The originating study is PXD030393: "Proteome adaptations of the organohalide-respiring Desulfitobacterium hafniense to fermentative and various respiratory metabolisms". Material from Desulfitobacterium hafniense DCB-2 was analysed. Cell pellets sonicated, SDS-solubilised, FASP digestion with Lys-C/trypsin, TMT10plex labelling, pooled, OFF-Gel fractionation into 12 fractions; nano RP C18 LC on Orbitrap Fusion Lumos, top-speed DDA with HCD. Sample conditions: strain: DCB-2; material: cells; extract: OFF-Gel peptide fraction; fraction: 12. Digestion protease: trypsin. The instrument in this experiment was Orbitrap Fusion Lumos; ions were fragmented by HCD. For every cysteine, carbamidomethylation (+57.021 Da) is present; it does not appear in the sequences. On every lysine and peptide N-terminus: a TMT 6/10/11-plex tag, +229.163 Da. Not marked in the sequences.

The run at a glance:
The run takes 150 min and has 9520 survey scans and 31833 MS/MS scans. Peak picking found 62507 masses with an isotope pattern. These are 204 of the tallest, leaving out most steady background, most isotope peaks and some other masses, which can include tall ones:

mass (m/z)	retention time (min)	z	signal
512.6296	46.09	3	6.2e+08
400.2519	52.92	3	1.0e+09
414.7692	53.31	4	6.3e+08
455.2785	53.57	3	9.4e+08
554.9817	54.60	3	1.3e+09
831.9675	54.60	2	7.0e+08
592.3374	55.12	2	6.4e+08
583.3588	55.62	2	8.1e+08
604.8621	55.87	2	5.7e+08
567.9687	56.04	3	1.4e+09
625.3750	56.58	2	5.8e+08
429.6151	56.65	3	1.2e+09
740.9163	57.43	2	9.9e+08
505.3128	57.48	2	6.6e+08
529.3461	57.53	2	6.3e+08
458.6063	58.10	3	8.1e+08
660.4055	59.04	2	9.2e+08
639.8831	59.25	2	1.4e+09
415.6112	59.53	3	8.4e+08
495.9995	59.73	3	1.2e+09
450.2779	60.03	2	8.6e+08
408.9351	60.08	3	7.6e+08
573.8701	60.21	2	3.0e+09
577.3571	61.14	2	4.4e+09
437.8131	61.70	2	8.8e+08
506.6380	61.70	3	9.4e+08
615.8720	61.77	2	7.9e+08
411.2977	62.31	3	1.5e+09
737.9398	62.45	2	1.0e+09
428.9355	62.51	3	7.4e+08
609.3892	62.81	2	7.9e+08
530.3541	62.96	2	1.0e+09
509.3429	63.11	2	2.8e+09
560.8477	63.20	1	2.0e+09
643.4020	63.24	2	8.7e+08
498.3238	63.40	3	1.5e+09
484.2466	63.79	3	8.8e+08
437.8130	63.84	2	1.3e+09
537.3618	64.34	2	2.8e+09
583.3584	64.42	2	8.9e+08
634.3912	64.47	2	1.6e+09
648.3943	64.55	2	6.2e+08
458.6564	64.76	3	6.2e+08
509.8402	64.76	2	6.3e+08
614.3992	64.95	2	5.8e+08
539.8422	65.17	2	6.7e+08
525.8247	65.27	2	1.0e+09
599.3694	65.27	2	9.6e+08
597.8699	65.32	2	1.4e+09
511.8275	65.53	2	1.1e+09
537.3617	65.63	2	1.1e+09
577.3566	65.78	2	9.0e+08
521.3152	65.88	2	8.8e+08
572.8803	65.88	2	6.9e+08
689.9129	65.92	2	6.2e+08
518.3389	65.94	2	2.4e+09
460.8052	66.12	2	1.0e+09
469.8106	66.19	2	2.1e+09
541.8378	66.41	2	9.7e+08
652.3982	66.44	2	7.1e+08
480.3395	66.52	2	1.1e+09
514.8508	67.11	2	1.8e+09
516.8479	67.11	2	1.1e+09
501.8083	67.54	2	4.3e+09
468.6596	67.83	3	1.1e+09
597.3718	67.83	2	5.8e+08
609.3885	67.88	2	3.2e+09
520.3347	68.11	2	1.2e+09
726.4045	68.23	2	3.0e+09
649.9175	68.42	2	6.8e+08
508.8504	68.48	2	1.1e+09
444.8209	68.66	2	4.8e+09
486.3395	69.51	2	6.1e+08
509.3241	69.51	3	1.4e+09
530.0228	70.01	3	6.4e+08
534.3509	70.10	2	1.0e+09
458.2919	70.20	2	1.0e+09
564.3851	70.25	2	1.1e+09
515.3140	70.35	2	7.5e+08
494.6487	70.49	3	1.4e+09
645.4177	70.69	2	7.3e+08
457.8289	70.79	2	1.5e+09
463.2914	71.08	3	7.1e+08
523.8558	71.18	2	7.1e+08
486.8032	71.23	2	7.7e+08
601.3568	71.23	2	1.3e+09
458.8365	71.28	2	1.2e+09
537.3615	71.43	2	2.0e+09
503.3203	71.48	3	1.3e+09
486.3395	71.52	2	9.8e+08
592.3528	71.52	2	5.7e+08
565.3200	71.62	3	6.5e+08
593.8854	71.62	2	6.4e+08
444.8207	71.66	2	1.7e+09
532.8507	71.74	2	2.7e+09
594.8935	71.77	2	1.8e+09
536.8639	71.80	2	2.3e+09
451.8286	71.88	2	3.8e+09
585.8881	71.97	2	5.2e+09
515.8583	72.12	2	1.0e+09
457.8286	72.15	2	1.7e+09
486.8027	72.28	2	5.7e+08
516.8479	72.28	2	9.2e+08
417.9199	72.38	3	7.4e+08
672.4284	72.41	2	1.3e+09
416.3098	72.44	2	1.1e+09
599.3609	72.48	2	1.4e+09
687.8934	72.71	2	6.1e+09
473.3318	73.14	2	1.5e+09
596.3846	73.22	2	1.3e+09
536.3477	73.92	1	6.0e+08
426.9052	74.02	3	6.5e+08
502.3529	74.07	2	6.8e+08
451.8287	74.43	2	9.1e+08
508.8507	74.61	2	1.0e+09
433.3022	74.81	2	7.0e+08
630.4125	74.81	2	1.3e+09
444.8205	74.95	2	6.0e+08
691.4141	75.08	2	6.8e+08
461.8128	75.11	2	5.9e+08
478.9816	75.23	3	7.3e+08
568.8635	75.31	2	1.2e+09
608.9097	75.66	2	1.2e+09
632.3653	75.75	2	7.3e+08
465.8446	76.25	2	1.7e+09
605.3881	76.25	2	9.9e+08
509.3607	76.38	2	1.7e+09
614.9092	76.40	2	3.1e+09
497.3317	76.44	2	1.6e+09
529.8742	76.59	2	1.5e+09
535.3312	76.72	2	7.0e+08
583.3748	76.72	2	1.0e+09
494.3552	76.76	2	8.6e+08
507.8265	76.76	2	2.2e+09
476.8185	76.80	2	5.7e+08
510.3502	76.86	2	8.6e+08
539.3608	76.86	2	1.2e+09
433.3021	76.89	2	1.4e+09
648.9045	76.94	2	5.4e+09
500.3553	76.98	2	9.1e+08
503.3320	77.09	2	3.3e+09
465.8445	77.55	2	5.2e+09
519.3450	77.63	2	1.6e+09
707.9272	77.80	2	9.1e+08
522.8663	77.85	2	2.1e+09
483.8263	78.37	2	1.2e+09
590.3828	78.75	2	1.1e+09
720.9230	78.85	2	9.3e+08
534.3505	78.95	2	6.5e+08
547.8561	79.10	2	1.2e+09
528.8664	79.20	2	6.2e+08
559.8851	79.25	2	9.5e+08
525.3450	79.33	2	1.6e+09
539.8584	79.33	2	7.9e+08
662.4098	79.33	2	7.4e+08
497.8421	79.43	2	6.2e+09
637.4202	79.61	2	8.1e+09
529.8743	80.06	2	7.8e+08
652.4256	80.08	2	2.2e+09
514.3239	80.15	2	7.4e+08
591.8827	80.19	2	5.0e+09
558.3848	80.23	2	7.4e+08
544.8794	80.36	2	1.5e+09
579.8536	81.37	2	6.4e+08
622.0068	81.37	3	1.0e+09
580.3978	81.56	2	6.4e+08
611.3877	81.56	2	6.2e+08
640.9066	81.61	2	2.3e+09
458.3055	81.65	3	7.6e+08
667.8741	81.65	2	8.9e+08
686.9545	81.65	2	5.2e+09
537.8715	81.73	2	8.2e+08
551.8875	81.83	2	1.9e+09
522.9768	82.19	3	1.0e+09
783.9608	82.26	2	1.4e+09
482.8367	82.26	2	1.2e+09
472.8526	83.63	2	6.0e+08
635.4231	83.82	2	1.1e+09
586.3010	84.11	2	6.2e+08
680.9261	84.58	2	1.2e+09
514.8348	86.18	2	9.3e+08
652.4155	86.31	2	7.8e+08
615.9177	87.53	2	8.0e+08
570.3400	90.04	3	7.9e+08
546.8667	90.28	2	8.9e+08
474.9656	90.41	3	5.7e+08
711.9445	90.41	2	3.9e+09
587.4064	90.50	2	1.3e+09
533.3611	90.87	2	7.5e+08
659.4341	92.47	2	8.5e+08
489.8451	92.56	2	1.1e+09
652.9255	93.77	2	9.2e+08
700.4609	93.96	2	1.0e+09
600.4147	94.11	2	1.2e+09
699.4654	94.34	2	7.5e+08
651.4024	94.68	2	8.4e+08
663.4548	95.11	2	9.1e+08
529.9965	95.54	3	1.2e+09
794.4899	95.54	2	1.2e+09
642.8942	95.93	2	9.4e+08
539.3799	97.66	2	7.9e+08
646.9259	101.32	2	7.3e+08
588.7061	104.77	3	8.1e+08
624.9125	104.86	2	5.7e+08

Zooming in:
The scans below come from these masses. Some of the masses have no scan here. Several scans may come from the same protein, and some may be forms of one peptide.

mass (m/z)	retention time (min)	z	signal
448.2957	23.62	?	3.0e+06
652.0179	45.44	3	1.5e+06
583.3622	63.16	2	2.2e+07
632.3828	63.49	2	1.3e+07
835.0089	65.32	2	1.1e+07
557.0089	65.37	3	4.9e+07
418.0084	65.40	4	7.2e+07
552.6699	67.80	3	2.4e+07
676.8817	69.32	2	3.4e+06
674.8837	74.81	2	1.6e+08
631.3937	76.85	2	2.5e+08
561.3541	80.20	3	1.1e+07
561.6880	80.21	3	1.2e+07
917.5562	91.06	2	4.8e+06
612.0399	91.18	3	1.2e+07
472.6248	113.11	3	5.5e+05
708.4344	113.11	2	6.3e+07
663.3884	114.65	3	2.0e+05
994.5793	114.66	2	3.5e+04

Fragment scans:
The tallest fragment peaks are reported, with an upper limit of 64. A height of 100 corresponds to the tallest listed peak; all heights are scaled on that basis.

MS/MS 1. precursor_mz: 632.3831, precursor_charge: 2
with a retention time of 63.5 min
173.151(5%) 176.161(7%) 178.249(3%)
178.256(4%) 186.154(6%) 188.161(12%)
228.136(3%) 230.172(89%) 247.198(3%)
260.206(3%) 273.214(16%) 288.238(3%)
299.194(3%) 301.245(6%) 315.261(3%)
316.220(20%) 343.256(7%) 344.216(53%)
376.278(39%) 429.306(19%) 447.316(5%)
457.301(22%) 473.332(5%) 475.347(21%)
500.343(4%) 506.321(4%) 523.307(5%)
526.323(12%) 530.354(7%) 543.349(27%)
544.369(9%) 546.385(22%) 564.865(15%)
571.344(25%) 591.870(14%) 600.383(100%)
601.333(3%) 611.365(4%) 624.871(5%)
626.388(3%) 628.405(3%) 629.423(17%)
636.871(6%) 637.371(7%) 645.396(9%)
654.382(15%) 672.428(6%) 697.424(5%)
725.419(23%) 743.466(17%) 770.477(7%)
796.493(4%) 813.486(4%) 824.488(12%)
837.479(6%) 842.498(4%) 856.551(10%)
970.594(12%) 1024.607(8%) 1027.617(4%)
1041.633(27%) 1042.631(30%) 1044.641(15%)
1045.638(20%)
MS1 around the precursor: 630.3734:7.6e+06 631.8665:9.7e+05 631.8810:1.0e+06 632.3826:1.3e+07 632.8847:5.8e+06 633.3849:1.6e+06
Peak identities: 376.278 = y(1)+; 475.347 = y(2)+; 546.385 = y(3)+; 344.216 = b(1)+; 457.301 = b(2)+; 571.344 = b(3)+; 629.423 = y(4)-CH4SO+; 743.466 = y(5)-CH4SO+; 856.551 = y(6)-CH4SO+; 654.382 = b(4)-CH4SO+; 725.419 = b(5)-CH4SO+; 824.488 = b(6)-CH4SO+; 316.220 = a(1)+; 429.306 = a(2)+; 543.349 = a(3)+; 600.383 = precursor-CH4SO++; 230.172 = intact tag
Call: NLNM(ox)AVK
Probability correct: 0.65
Also possible: NLNMSVK (0.05); anything else (0.30)
Protein: UvrABC system protein B (uvrB, B8FYX8), if the peptide is right

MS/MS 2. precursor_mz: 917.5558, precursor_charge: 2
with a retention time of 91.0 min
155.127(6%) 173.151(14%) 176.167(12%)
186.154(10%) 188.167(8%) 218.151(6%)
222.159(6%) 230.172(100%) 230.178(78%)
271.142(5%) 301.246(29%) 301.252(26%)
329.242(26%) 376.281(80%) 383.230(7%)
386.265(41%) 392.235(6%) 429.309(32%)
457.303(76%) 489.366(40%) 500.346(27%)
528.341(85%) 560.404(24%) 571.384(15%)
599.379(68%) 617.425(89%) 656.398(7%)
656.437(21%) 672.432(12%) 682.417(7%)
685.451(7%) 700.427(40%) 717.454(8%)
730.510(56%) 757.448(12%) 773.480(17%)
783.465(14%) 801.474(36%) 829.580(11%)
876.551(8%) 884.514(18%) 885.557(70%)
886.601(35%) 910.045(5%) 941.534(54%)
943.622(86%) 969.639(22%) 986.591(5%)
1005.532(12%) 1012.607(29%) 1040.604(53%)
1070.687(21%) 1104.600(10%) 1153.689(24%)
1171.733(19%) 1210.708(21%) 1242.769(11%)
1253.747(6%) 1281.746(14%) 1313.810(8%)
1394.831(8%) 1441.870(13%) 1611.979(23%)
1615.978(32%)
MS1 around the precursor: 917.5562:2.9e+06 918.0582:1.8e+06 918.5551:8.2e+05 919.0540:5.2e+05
Peak identities: 376.281 = y(1)+; 489.366 = y(2)+; 560.404 = y(3)+; 617.425 = y(4)+; 730.510 = y(5)+; 829.580 = y(6)+; 886.601 = y(7)+; 329.242 = b(1)+; 386.265 = b(2)+; 457.303 = b(3)+; 528.341 = b(4)+; 599.379 = b(5)+; 700.427 = b(6)+; 801.474 = b(7)+; 1005.532 = b(9)+; 1104.600 = b(10)+; 969.639 = y(8)-CH4SO+; 1070.687 = y(9)-CH4SO+; 1171.733 = y(10)-CH4SO+; 1242.769 = y(11)-CH4SO+; 1313.810 = y(12)-CH4SO+; 1441.870 = y(14)-CH4SO+; 682.417 = b(6)-H2O+; 783.465 = b(7)-H2O+; 884.514 = b(8)-CH4SO+; 941.534 = b(9)-CH4SO+; 1040.604 = b(10)-CH4SO+; 1153.689 = b(11)-CH4SO+; 1210.708 = b(12)-CH4SO+; 1281.746 = b(13)-CH4SO+; 1394.831 = b(14)-CH4SO+; 301.246 = a(1)+; 429.309 = a(3)+; 500.346 = a(4)+; 571.384 = a(5)+; 672.432 = a(6)+; 773.480 = a(7)+; 885.557 = precursor-CH4SO++; 271.142 = int(GAAA); 230.172 = intact tag
Call: VGAAATTM(ox)GVIGAIK
Probability correct: 0.99
Protein: 3-chloro-4-hydroxyphenylacetate reductive dehalogenase (cprA, P81594)

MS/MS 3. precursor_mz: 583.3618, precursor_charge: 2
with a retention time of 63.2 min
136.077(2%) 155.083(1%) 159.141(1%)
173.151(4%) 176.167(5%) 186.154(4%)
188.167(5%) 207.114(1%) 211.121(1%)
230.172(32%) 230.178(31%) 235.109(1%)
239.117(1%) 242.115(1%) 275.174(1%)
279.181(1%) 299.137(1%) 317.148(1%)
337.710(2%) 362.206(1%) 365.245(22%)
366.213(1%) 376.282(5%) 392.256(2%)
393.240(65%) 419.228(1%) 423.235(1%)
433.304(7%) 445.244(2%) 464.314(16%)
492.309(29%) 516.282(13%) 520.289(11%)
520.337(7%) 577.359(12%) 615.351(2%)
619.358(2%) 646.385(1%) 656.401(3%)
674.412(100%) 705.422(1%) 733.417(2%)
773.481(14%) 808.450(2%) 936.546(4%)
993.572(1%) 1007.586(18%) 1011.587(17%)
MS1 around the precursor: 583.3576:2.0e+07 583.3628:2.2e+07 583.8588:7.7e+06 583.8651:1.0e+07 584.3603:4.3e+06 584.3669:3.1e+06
Peak identities: 376.282 = y(1)+; 433.304 = y(2)+; 520.337 = y(3)+; 577.359 = y(4)+; 674.412 = y(5)+; 337.710 = y(5)++; 773.481 = y(6)+; 393.240 = b(1)+; 492.309 = b(2)+; 646.385 = b(4)+; 733.417 = b(5)+; 656.401 = y(5)-H2O+; 365.245 = a(1)+; 464.314 = a(2)+; 705.422 = a(5)+; 155.083 = int(PG); 242.115 = int(PGS); 299.137 = int(PGSG); 136.077 = Imm-Y; 230.172 = intact tag
Call: YVPGSGK
Probability correct: 0.90
Protein: 3-chloro-4-hydroxyphenylacetate reductive dehalogenase (cprA, P81594)

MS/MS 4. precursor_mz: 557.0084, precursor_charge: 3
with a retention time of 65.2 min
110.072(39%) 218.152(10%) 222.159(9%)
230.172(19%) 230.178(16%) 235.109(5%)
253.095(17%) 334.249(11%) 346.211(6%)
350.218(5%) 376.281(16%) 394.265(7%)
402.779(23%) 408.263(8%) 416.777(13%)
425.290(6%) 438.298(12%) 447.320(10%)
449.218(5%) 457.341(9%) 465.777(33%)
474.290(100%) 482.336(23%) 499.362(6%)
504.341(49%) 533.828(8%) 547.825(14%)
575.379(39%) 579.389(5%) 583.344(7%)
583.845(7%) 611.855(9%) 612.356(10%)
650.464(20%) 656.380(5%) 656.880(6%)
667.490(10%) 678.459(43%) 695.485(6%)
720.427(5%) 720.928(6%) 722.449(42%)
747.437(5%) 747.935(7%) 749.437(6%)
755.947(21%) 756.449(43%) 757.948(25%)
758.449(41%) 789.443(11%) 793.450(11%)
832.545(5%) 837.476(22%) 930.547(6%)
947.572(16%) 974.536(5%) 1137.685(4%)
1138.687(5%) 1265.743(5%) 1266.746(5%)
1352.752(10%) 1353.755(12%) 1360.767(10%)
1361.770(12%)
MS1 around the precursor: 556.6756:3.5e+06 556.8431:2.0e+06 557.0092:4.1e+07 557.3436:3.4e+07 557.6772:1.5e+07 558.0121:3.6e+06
Peak identities: 376.281 = y(1)+; 447.320 = y(2)+; 504.341 = y(3)+; 575.379 = y(4)+; 722.449 = y(5)+; 837.476 = y(6)+; 974.536 = y(7)+; 499.362 = b(2)+; 695.485 = b(4)+; 832.545 = b(5)+; 416.777 = b(5)++; 947.572 = b(6)+; 474.290 = b(6)++; 547.825 = b(7)++; 583.344 = b(8)++; 611.855 = b(9)++; 482.336 = b(2)-NH3+; 579.389 = b(3)-NH3+; 678.459 = b(4)-NH3+; 408.263 = b(5)-NH3++; 930.547 = b(6)-NH3+; 465.777 = b(6)-NH3++; 667.490 = a(4)+; 253.095 = int(HD); 449.218 = int(PVHD); 110.072 = Imm-H; 230.172 = intact tag; 583.845 = b(8)++ isotope; 612.356 = b(9)++ isotope
Call: LRPVHDFAGAK
Probability correct: 0.99
Protein: 3-chloro-4-hydroxyphenylacetate reductive dehalogenase (cprA, P81594)

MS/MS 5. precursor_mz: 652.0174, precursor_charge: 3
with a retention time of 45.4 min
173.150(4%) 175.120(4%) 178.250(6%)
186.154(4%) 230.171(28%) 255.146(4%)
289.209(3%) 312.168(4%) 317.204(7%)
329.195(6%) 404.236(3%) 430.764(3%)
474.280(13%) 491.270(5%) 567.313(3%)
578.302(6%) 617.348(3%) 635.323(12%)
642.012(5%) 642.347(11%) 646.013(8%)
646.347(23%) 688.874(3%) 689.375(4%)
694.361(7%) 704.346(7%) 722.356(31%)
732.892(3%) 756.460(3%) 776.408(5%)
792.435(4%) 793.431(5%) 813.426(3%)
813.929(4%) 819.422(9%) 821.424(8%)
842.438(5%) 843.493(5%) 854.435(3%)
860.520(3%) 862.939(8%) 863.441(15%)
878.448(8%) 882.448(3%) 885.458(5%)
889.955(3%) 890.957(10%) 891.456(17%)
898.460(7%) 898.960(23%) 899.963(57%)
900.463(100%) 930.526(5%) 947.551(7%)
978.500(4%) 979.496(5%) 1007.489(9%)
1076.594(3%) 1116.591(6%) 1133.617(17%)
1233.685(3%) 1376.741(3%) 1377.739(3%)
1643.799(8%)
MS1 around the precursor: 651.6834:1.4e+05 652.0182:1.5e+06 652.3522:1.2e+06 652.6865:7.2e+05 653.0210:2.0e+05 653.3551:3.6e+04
Peak identities: 175.120 = y(1)+; 329.195 = y(3)+; 860.520 = y(6)+; 430.764 = y(6)++; 947.551 = y(7)+; 474.280 = y(7)++; 1076.594 = y(8)+; 1133.617 = y(9)+; 567.313 = y(9)++; 1376.741 = y(12)+; 688.874 = y(12)++; 819.422 = y(15)++; 317.204 = b(1)+; 404.236 = b(2)+; 491.270 = b(3)+; 578.302 = b(4)+; 635.323 = b(5)+; 722.356 = b(6)+; 821.424 = b(7)+; 878.448 = b(8)+; 1007.489 = b(9)+; 813.426 = b(13)++; 255.146 = y(2)-NH3+; 312.168 = y(3)-NH3+; 756.460 = y(5)-NH3+; 843.493 = y(6)-NH3+; 930.526 = y(7)-NH3+; 1116.591 = y(9)-NH3+; 704.346 = b(6)-H2O+; 289.209 = a(1)+; 694.361 = a(6)+; 793.431 = a(7)+; 979.496 = a(9)+; 646.013 = precursor-H2O+++; 646.347 = precursor-NH3+++; 230.171 = intact tag; 689.375 = y(12)++ isotope; 813.929 = b(13)++ isotope; 1377.739 = y(12)+ isotope
Call: SSSSGSVGESSSKGPR
Probability correct: 0.99
Protein: Keratin, type I cytoskeletal 10 (KRT10, P13645, Homo sapiens) (or a close relative), a common contaminant

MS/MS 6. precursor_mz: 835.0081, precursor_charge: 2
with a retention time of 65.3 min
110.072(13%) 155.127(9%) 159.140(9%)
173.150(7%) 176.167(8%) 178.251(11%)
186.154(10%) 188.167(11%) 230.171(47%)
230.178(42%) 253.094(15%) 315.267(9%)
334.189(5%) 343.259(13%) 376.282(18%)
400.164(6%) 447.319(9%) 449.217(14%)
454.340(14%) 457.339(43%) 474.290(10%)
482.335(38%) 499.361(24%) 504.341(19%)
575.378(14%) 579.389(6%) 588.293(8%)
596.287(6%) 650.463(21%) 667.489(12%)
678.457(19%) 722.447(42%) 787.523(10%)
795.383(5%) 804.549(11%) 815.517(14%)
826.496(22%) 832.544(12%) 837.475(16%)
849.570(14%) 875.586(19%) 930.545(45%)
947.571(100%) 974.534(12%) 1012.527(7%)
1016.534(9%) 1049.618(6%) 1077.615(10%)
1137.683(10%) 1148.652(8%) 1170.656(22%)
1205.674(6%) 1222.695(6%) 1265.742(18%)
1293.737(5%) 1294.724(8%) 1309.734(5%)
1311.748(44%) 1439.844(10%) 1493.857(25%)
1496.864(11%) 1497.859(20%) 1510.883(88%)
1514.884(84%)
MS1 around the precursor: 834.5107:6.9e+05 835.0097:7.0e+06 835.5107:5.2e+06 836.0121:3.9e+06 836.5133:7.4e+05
The same neutral mass as scan 4, at another charge and at about the same time. Shared peaks include that scan's b(6)++, y(1)+, y(2)+, y(3)+, y(4)+, y(5)+, y(6)+ and y(7)+.
Peak identities: 376.282 = y(1)+; 447.319 = y(2)+; 504.341 = y(3)+; 575.378 = y(4)+; 722.447 = y(5)+; 837.475 = y(6)+; 974.534 = y(7)+; 1170.656 = y(9)+; 343.259 = b(1)+; 499.361 = b(2)+; 832.544 = b(5)+; 947.571 = b(6)+; 474.290 = b(6)++; 1222.695 = b(9)+; 1293.737 = b(10)+; 1309.734 = y(10)-NH3+; 482.335 = b(2)-NH3+; 579.389 = b(3)-NH3+; 678.457 = b(4)-NH3+; 815.517 = b(5)-NH3+; 930.545 = b(6)-NH3+; 1077.615 = b(7)-NH3+; 1148.652 = b(8)-NH3+; 1205.674 = b(9)-NH3+; 315.267 = a(1)+; 804.549 = a(5)+; 1265.742 = a(10)+; 826.496 = precursor-NH3++; 253.094 = int(HD); 334.189 = int(PVH); 400.164 = int(HDF); 449.217 = int(PVHD); 596.287 = int(PVHDF); 110.072 = Imm-H; 230.171 = intact tag
Call: LRPVHDFAGAK
Probability correct: 0.99
Protein: 3-chloro-4-hydroxyphenylacetate reductive dehalogenase (cprA, P81594)

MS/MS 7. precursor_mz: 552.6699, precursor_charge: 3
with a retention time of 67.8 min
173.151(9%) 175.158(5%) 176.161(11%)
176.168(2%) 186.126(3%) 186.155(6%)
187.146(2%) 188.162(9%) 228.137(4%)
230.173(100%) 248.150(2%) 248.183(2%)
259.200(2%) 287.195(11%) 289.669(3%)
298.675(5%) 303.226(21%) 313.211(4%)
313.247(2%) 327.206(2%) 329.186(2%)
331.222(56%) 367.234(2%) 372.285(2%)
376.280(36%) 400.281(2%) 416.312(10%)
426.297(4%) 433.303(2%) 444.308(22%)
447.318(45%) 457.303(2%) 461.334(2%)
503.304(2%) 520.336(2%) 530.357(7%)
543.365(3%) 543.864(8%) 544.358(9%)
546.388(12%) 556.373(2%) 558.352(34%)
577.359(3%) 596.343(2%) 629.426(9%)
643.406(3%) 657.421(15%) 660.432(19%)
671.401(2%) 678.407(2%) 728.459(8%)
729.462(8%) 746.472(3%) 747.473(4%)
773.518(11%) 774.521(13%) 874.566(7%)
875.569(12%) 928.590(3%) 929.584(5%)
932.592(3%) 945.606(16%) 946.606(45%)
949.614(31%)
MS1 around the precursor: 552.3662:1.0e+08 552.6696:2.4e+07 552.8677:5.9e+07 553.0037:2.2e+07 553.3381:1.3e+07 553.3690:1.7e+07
Peak identities: 376.280 = y(1)+; 433.303 = y(2)+; 520.336 = y(3)+; 577.359 = y(4)+; 678.407 = y(5)+; 367.234 = b(1)+; 248.150 = b(2)++; 596.343 = b(3)+; 298.675 = b(3)++; 503.304 = y(3)-NH3+; 289.669 = b(3)-H2O++; 230.173 = intact tag
Call: HQTLLGVTGSGK
Probability correct: 0.90
Protein: UvrABC system protein B (uvrB, B8FYX8)

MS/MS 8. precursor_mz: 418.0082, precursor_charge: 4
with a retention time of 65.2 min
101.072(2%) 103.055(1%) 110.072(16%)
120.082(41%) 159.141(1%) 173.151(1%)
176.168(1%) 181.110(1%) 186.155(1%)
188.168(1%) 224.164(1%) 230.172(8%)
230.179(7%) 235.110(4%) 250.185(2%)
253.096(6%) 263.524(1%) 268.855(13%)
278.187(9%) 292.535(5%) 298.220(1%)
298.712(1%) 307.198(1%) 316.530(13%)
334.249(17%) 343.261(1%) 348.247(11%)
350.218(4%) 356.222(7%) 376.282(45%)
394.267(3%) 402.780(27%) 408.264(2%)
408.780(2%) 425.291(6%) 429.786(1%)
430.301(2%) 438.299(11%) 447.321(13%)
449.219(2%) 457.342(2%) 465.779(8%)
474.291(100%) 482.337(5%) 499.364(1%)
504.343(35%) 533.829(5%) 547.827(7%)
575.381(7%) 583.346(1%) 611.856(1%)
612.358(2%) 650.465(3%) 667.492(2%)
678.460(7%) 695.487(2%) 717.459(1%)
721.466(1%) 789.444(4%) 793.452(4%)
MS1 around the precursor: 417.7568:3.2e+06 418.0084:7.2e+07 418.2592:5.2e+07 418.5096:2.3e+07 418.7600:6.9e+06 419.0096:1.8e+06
Same neutral mass as scan 4, at another charge and at about the same time. Recurring here: scan 4's b(6)++, b(7)++, b(8)++, b(9)++, y(1)+, y(2)+, y(3)+ and y(4)+.
Peak identities: 376.282 = y(1)+; 447.321 = y(2)+; 224.164 = y(2)++; 504.343 = y(3)+; 575.381 = y(4)+; 343.261 = b(1)+; 499.364 = b(2)+; 250.185 = b(2)++; 298.712 = b(3)++; 695.487 = b(4)+; 348.247 = b(4)++; 278.187 = b(5)+++; 474.291 = b(6)++; 316.530 = b(6)+++; 547.827 = b(7)++; 583.346 = b(8)++; 611.856 = b(9)++; 482.337 = b(2)-NH3+; 678.460 = b(4)-NH3+; 408.264 = b(5)-NH3++; 465.779 = b(6)-NH3++; 667.492 = a(4)+; 253.096 = int(HD); 449.219 = int(PVHD); 110.072 = Imm-H; 120.082 = Imm-F; 230.172 = intact tag; 612.358 = b(9)++ isotope
Call: LRPVHDFAGAK
Probability correct: 0.99
Protein: 3-chloro-4-hydroxyphenylacetate reductive dehalogenase (cprA, P81594)

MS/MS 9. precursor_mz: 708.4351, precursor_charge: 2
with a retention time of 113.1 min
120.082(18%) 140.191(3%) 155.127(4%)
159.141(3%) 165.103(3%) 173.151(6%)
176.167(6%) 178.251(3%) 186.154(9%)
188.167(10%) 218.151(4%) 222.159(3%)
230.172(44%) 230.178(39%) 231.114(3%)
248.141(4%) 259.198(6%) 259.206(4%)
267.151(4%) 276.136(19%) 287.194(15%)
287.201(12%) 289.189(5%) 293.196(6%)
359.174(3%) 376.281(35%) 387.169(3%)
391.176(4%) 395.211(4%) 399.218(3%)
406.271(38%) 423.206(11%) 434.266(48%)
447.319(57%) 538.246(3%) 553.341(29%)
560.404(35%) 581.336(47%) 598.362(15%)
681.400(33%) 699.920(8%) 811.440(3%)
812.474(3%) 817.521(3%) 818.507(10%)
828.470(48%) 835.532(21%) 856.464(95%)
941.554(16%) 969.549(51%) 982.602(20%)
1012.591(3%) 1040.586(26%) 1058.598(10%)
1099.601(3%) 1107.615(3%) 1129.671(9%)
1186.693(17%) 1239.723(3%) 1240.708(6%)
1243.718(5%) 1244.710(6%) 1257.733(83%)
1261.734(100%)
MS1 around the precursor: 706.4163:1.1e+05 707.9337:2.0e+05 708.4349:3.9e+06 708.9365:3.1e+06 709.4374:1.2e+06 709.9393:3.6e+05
Peak identities: 376.281 = y(1)+; 447.319 = y(2)+; 560.404 = y(3)+; 835.532 = y(5)+; 982.602 = y(6)+; 1129.671 = y(7)+; 287.194 = b(1)+; 434.266 = b(2)+; 581.336 = b(3)+; 856.464 = b(5)+; 969.549 = b(6)+; 1040.586 = b(7)+; 818.507 = y(5)-NH3+; 259.198 = a(1)+; 406.271 = a(2)+; 553.341 = a(3)+; 828.470 = a(5)+; 941.554 = a(6)+; 1012.591 = a(7)+; 699.920 = precursor-NH3++; 248.141 = int(FQ-CO); 276.136 = int(FQ); 423.206 = int(FFQ); 120.082 = Imm-F; 230.172 = intact tag
Call: GFFQFIAK
Probability correct: 0.90
Protein: 3-chloro-4-hydroxyphenylacetate reductive dehalogenase (cprA, P81594)

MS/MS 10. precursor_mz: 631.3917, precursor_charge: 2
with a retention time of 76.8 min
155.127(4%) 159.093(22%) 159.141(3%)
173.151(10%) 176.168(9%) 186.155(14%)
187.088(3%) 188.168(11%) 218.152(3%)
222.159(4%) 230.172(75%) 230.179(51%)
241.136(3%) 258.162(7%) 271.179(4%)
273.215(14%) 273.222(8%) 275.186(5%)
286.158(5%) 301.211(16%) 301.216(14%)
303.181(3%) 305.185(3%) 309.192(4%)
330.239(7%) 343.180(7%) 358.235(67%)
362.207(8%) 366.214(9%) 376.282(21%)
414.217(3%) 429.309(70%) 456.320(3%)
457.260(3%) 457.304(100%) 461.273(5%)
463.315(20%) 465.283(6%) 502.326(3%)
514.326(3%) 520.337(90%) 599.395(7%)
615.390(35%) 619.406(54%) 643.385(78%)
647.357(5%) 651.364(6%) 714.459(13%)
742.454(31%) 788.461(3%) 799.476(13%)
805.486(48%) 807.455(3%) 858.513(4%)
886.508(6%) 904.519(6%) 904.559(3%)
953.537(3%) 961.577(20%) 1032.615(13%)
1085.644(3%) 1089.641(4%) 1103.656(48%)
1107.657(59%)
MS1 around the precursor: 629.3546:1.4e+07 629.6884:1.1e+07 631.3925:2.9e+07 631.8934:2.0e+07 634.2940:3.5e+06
Peak identities: 376.282 = y(1)+; 463.315 = y(2)+; 520.337 = y(3)+; 619.406 = y(4)+; 805.486 = y(5)+; 904.559 = y(6)+; 961.577 = y(7)+; 301.211 = b(1)+; 358.235 = b(2)+; 457.304 = b(3)+; 643.385 = b(4)+; 742.454 = b(5)+; 799.476 = b(6)+; 886.508 = b(7)+; 502.326 = y(3)-H2O+; 788.461 = y(5)-NH3+; 273.215 = a(1)+; 330.239 = a(2)+; 429.309 = a(3)+; 615.390 = a(4)+; 714.459 = a(5)+; 858.513 = a(7)+; 258.162 = int(VW-CO); 286.158 = int(VW); 343.180 = int(GVW); 159.093 = Imm-W; 230.172 = intact tag
Call: AGVWVGSK
Probability correct: 0.99
Protein: 3-chloro-4-hydroxyphenylacetate reductive dehalogenase (cprA, P81594)

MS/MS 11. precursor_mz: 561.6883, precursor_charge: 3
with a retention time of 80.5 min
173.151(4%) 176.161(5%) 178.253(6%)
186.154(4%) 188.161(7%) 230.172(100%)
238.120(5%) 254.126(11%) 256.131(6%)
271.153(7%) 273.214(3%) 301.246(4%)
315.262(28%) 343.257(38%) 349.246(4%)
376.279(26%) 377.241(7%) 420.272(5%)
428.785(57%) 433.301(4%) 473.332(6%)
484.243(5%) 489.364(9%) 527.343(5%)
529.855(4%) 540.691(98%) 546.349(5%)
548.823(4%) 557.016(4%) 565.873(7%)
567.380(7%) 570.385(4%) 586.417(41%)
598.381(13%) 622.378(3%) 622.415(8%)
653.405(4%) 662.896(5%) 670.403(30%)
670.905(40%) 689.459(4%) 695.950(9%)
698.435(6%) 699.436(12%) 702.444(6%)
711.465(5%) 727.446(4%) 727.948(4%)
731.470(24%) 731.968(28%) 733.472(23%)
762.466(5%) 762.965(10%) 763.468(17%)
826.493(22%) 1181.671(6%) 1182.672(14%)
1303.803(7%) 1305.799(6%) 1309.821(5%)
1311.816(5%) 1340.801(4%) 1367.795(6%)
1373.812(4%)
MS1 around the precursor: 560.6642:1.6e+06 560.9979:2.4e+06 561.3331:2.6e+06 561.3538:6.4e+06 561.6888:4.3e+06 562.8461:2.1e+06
Peak identities: 376.279 = y(1)+; 489.364 = y(2)+; 586.417 = y(3)+; 428.785 = y(5)++; 670.403 = y(10)++; 343.257 = b(1)+; 527.343 = b(3)+; 598.381 = b(4)+; 711.465 = b(5)+; 826.493 = b(6)+; 548.823 = b(8)++; 420.272 = y(5)-NH3++; 315.262 = a(1)+; 570.385 = a(4)+; 238.120 = int(PSA-H2O); 256.131 = int(PSA); 484.243 = int(PSALD); 230.172 = intact tag; 670.905 = y(10)++ isotope
Call: LPSALDNRPLK via the M+1 peak
Probability correct: 0.99
Protein: UvrABC system protein B (uvrB, B8FYX8)

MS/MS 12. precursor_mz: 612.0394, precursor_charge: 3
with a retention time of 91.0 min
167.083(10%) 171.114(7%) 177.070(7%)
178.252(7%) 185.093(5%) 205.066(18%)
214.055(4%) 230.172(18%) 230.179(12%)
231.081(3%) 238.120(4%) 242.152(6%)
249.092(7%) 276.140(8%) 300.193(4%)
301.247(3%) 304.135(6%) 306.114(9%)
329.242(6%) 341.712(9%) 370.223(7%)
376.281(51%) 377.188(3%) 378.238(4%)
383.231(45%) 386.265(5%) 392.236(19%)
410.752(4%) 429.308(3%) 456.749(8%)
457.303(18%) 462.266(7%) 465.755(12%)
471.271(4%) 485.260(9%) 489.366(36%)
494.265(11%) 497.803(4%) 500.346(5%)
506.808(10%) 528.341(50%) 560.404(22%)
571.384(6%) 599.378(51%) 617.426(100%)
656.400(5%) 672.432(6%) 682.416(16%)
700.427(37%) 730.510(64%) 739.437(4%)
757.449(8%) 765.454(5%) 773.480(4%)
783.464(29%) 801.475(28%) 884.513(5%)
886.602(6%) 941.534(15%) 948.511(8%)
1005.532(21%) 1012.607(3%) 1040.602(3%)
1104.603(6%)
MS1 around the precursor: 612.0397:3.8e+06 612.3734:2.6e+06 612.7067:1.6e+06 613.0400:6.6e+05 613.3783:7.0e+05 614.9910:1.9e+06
Same neutral mass as scan 2, at another charge and at about the same time. Shared peaks include scan 2's b(9)+, b(10)+, y(1)+, y(2)+, y(3)+, y(4)+, y(5)+ and y(7)+.
Peak identities: 376.281 = y(1)+; 489.366 = y(2)+; 560.404 = y(3)+; 617.426 = y(4)+; 730.510 = y(5)+; 886.602 = y(7)+; 329.242 = b(1)+; 386.265 = b(2)+; 457.303 = b(3)+; 528.341 = b(4)+; 599.378 = b(5)+; 700.427 = b(6)+; 801.475 = b(7)+; 948.511 = b(8)+; 1005.532 = b(9)+; 1104.603 = b(10)+; 682.416 = b(6)-H2O+; 783.464 = b(7)-H2O+; 884.513 = b(8)-CH4SO+; 941.534 = b(9)-CH4SO+; 1040.602 = b(10)-CH4SO+; 301.247 = a(1)+; 429.308 = a(3)+; 500.346 = a(4)+; 571.384 = a(5)+; 672.432 = a(6)+; 773.480 = a(7)+; 171.114 = int(IG); 177.070 = int(M(ox)G-CO); 205.066 = int(M(ox)G); 231.081 = int(TM(ox)-H2O); 242.152 = int(IGA); 249.092 = int(TM(ox)); 304.135 = int(M(ox)GV); 306.114 = int(TM(ox)G); 230.172 = intact tag
Call: VGAAATTM(ox)GVIGAIK
Probability correct: 0.99
Protein: 3-chloro-4-hydroxyphenylacetate reductive dehalogenase (cprA, P81594)

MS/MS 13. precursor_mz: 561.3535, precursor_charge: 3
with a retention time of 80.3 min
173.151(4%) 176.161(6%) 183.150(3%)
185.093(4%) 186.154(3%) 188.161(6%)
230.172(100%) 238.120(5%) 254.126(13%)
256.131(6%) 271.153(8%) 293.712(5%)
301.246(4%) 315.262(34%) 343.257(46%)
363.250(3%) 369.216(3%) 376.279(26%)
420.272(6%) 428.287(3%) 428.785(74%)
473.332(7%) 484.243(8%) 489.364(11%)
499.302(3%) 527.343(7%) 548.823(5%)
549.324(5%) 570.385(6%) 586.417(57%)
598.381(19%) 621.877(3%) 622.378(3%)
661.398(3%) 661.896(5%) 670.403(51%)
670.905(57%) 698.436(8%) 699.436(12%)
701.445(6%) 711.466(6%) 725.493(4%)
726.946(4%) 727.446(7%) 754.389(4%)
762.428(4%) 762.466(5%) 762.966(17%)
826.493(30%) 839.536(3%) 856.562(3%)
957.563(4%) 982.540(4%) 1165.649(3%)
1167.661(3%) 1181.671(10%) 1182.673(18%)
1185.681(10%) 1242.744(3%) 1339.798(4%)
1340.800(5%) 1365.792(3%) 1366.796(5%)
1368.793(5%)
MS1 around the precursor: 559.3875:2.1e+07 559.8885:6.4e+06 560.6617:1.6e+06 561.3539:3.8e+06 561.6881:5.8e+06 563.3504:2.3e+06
Peak identities: 376.279 = y(1)+; 489.364 = y(2)+; 586.417 = y(3)+; 293.712 = y(3)++; 856.562 = y(5)+; 428.785 = y(5)++; 1242.744 = y(9)+; 621.877 = y(9)++; 1339.798 = y(10)+; 670.403 = y(10)++; 343.257 = b(1)+; 527.343 = b(3)+; 598.381 = b(4)+; 711.466 = b(5)+; 826.493 = b(6)+; 548.823 = b(8)++; 725.493 = y(4)-NH3+; 363.250 = y(4)-NH3++; 839.536 = y(5)-NH3+; 420.272 = y(5)-NH3++; 661.398 = y(10)-H2O++; 661.896 = y(10)-NH3++; 315.262 = a(1)+; 570.385 = a(4)+; 185.093 = int(PS); 238.120 = int(PSA-H2O); 256.131 = int(PSA); 271.153 = int(NR); 369.216 = int(PSAL); 484.243 = int(PSALD); 230.172 = intact tag; 549.324 = b(8)++ isotope; 622.378 = y(9)++ isotope; 670.905 = y(10)++ isotope; 1340.800 = y(10)+ isotope
Call: LPSALDNRPLK
Probability correct: 0.99
Protein: UvrABC system protein B (uvrB, B8FYX8)

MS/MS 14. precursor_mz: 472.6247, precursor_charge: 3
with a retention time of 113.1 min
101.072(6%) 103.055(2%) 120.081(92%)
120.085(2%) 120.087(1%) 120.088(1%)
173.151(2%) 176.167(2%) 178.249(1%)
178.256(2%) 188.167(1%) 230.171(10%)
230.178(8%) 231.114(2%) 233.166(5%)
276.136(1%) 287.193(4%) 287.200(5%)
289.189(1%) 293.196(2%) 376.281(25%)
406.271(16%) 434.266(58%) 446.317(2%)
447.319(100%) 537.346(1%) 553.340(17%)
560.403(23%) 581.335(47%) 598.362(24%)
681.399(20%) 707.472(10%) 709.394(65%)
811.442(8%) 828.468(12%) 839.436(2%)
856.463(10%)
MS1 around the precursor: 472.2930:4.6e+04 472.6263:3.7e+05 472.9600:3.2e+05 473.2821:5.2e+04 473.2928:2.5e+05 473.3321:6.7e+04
The same neutral mass as scan 9, at another charge and at about the same time. Recurring here: that scan's b(1)+, b(2)+, b(3)+, b(5)+, y(1)+, y(2)+ and y(3)+.
Peak identities: 376.281 = y(1)+; 447.319 = y(2)+; 560.403 = y(3)+; 707.472 = y(4)+; 287.193 = b(1)+; 434.266 = b(2)+; 581.335 = b(3)+; 709.394 = b(4)+; 856.463 = b(5)+; 839.436 = b(5)-NH3+; 406.271 = a(2)+; 553.340 = a(3)+; 681.399 = a(4)+; 828.468 = a(5)+; 276.136 = int(FQ); 101.072 = Imm-Q; 120.081 = Imm-F; 230.171 = intact tag
Call: GFFQFIAK
Probability correct: 0.99
Protein: 3-chloro-4-hydroxyphenylacetate reductive dehalogenase (cprA, P81594)

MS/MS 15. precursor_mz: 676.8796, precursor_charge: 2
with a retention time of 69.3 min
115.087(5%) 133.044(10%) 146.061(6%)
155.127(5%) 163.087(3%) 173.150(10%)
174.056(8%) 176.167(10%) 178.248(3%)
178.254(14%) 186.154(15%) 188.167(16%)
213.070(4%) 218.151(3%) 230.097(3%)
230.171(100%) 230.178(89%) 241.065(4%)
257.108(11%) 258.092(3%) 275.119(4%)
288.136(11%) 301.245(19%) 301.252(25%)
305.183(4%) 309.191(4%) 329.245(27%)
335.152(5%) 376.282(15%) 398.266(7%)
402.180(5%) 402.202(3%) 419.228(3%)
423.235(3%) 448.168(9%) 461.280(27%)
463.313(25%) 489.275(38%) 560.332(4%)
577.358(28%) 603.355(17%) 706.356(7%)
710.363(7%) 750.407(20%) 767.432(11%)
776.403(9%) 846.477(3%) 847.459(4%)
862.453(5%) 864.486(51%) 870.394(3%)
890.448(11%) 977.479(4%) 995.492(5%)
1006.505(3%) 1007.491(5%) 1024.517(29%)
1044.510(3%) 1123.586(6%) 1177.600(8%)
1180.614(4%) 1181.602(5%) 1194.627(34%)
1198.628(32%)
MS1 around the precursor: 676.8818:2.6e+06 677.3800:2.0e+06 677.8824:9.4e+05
Peak identities: 376.282 = y(1)+; 463.313 = y(2)+; 577.358 = y(3)+; 767.432 = y(4)+; 864.486 = y(5)+; 1024.517 = y(6)+; 329.245 = b(1)+; 489.275 = b(2)+; 776.403 = b(4)+; 890.448 = b(5)+; 977.479 = b(6)+; 560.332 = y(3)-NH3+; 750.407 = y(4)-NH3+; 846.477 = y(5)-H2O+; 847.459 = y(5)-NH3+; 1006.505 = y(6)-H2O+; 1007.491 = y(6)-NH3+; 301.245 = a(1)+; 461.280 = a(2)+; 862.453 = a(5)+; 402.180 = int(PW(kyn)N); 448.168 = int(CPW(kyn)); 133.044 = Imm-C(cam); 230.171 = intact tag
Call: VCPW(kyn)NSK
Probability correct: 0.90
Protein: 3-chloro-4-hydroxyphenylacetate reductive dehalogenase (cprA, P81594)

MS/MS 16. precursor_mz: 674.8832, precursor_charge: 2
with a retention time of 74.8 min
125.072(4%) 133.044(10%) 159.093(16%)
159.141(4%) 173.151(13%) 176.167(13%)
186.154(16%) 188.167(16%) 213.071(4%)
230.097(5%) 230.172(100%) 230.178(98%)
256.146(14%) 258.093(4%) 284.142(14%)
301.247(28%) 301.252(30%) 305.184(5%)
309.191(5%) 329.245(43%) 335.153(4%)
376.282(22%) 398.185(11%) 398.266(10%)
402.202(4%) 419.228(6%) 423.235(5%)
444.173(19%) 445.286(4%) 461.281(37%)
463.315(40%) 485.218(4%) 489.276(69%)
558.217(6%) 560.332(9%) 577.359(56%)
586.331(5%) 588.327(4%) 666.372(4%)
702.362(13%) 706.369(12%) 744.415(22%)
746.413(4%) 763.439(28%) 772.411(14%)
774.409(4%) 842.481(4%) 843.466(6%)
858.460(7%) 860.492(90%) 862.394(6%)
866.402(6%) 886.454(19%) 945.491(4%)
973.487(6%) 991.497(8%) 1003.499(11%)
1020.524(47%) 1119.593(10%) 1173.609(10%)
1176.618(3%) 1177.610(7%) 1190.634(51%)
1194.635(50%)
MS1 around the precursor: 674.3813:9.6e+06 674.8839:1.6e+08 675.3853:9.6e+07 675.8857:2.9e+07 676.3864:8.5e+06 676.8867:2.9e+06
Relative to scan 15, the neutral mass is about 3.99 Da lighter. Recurring here: scan 15's b(1)+, b(2)+, y(1)+, y(2)+ and y(3)+. Moved by the same mass: scan 15's b(4)+ to 772.411, b(5)+ to 886.454, b(6)+ to 973.487, y(4)+ to 763.439, y(5)+ to 860.492.
Peak identities: 376.282 = y(1)+; 463.315 = y(2)+; 577.359 = y(3)+; 763.439 = y(4)+; 860.492 = y(5)+; 1020.524 = y(6)+; 329.245 = b(1)+; 489.276 = b(2)+; 586.331 = b(3)+; 772.411 = b(4)+; 886.454 = b(5)+; 973.487 = b(6)+; 560.332 = y(3)-NH3+; 746.413 = y(4)-NH3+; 842.481 = y(5)-H2O+; 843.466 = y(5)-NH3+; 1003.499 = y(6)-NH3+; 301.247 = a(1)+; 461.281 = a(2)+; 744.415 = a(4)+; 858.460 = a(5)+; 945.491 = a(6)+; 666.372 = precursor-NH3++; 230.097 = int(CP-CO); 256.146 = int(PW-CO); 258.093 = int(CP); 284.142 = int(PW); 398.185 = int(PWN); 444.173 = int(CPW); 485.218 = int(PWNS); 558.217 = int(CPWN); 133.044 = Imm-C(cam); 159.093 = Imm-W; 230.172 = intact tag
Call: VCPWNSK
Probability correct: 0.99
Protein: 3-chloro-4-hydroxyphenylacetate reductive dehalogenase (cprA, P81594)

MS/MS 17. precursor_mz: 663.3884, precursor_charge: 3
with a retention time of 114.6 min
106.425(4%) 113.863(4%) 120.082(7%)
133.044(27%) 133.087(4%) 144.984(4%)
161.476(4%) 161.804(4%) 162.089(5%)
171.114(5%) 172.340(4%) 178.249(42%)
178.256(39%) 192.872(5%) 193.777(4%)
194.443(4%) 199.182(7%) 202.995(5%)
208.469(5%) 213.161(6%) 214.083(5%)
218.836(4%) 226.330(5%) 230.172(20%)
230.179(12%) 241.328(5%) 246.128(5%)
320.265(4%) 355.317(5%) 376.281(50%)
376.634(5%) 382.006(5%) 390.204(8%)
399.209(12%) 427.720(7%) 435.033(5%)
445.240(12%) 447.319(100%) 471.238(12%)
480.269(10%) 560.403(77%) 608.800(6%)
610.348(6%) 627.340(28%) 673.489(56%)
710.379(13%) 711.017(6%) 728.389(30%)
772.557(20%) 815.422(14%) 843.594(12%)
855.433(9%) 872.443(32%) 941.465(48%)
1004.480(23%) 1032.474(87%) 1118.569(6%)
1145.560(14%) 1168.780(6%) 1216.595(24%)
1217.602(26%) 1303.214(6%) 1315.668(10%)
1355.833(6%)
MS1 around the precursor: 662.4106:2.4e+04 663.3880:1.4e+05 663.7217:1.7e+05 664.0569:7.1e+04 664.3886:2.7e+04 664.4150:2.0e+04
Peak identities: 376.281 = y(1)+; 447.319 = y(2)+; 560.403 = y(3)+; 673.489 = y(4)+; 772.557 = y(5)+; 843.594 = y(6)+; 480.269 = b(2)+; 627.340 = b(3)+; 728.389 = b(4)+; 815.422 = b(5)+; 872.443 = b(6)+; 1032.474 = b(7)+; 1145.560 = b(8)+; 1216.595 = b(9)+; 1315.668 = b(10)+; 710.379 = b(4)-H2O+; 1004.480 = a(7)+; 171.114 = int(AV); 213.161 = int(VI); 120.082 = Imm-F; 133.044 = Imm-C(cam); 230.172 = intact tag; 1217.602 = b(9)+ isotope
Call: SYFTSGCIAVILAK
Probability correct: 0.99
Protein: 3-chloro-4-hydroxyphenylacetate reductive dehalogenase (cprA, P81594)

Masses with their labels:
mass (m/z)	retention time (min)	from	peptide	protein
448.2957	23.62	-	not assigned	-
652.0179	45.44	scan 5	SSSSGSVGESSSKGPR	KRT10 of Homo sapiens (or a close relative), a contaminant
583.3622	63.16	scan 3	YVPGSGK	cprA
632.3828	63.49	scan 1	NLNM(ox)AVK (uncertain)	uvrB, if the peptide is right
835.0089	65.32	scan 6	LRPVHDFAGAK	cprA
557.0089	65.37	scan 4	LRPVHDFAGAK	cprA
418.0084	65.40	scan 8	LRPVHDFAGAK	cprA
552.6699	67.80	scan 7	HQTLLGVTGSGK	uvrB
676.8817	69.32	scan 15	VCPW(kyn)NSK	cprA
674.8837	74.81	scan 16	VCPWNSK	cprA
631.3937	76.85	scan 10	AGVWVGSK	cprA
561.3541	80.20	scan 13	LPSALDNRPLK	uvrB
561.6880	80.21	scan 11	LPSALDNRPLK via the M+1 peak	uvrB
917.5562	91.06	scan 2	VGAAATTM(ox)GVIGAIK	cprA
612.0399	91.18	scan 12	VGAAATTM(ox)GVIGAIK	cprA
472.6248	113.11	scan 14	GFFQFIAK	cprA
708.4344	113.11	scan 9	GFFQFIAK	cprA
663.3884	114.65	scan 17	SYFTSGCIAVILAK	cprA
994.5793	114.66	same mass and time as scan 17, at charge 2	SYFTSGCIAVILAK	cprA

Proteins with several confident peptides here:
- Scans 2, 3, 4, 6, 8, 9, 10, 12, 14, 15, 16 and 17: 7 peptides of 3-chloro-4-hydroxyphenylacetate reductive dehalogenase (cprA, P81594). These scans cover residues 20-34, 48-54, 59-69, 114-121, 243-256, 386-392 and 400-407 of its 445 residues.
- Scans 7, 11 and 13: 2 peptides of UvrABC system protein B (uvrB, B8FYX8). These scans cover residues 32-43 and 366-376 of its 683 residues. Scan 1 may belong here too.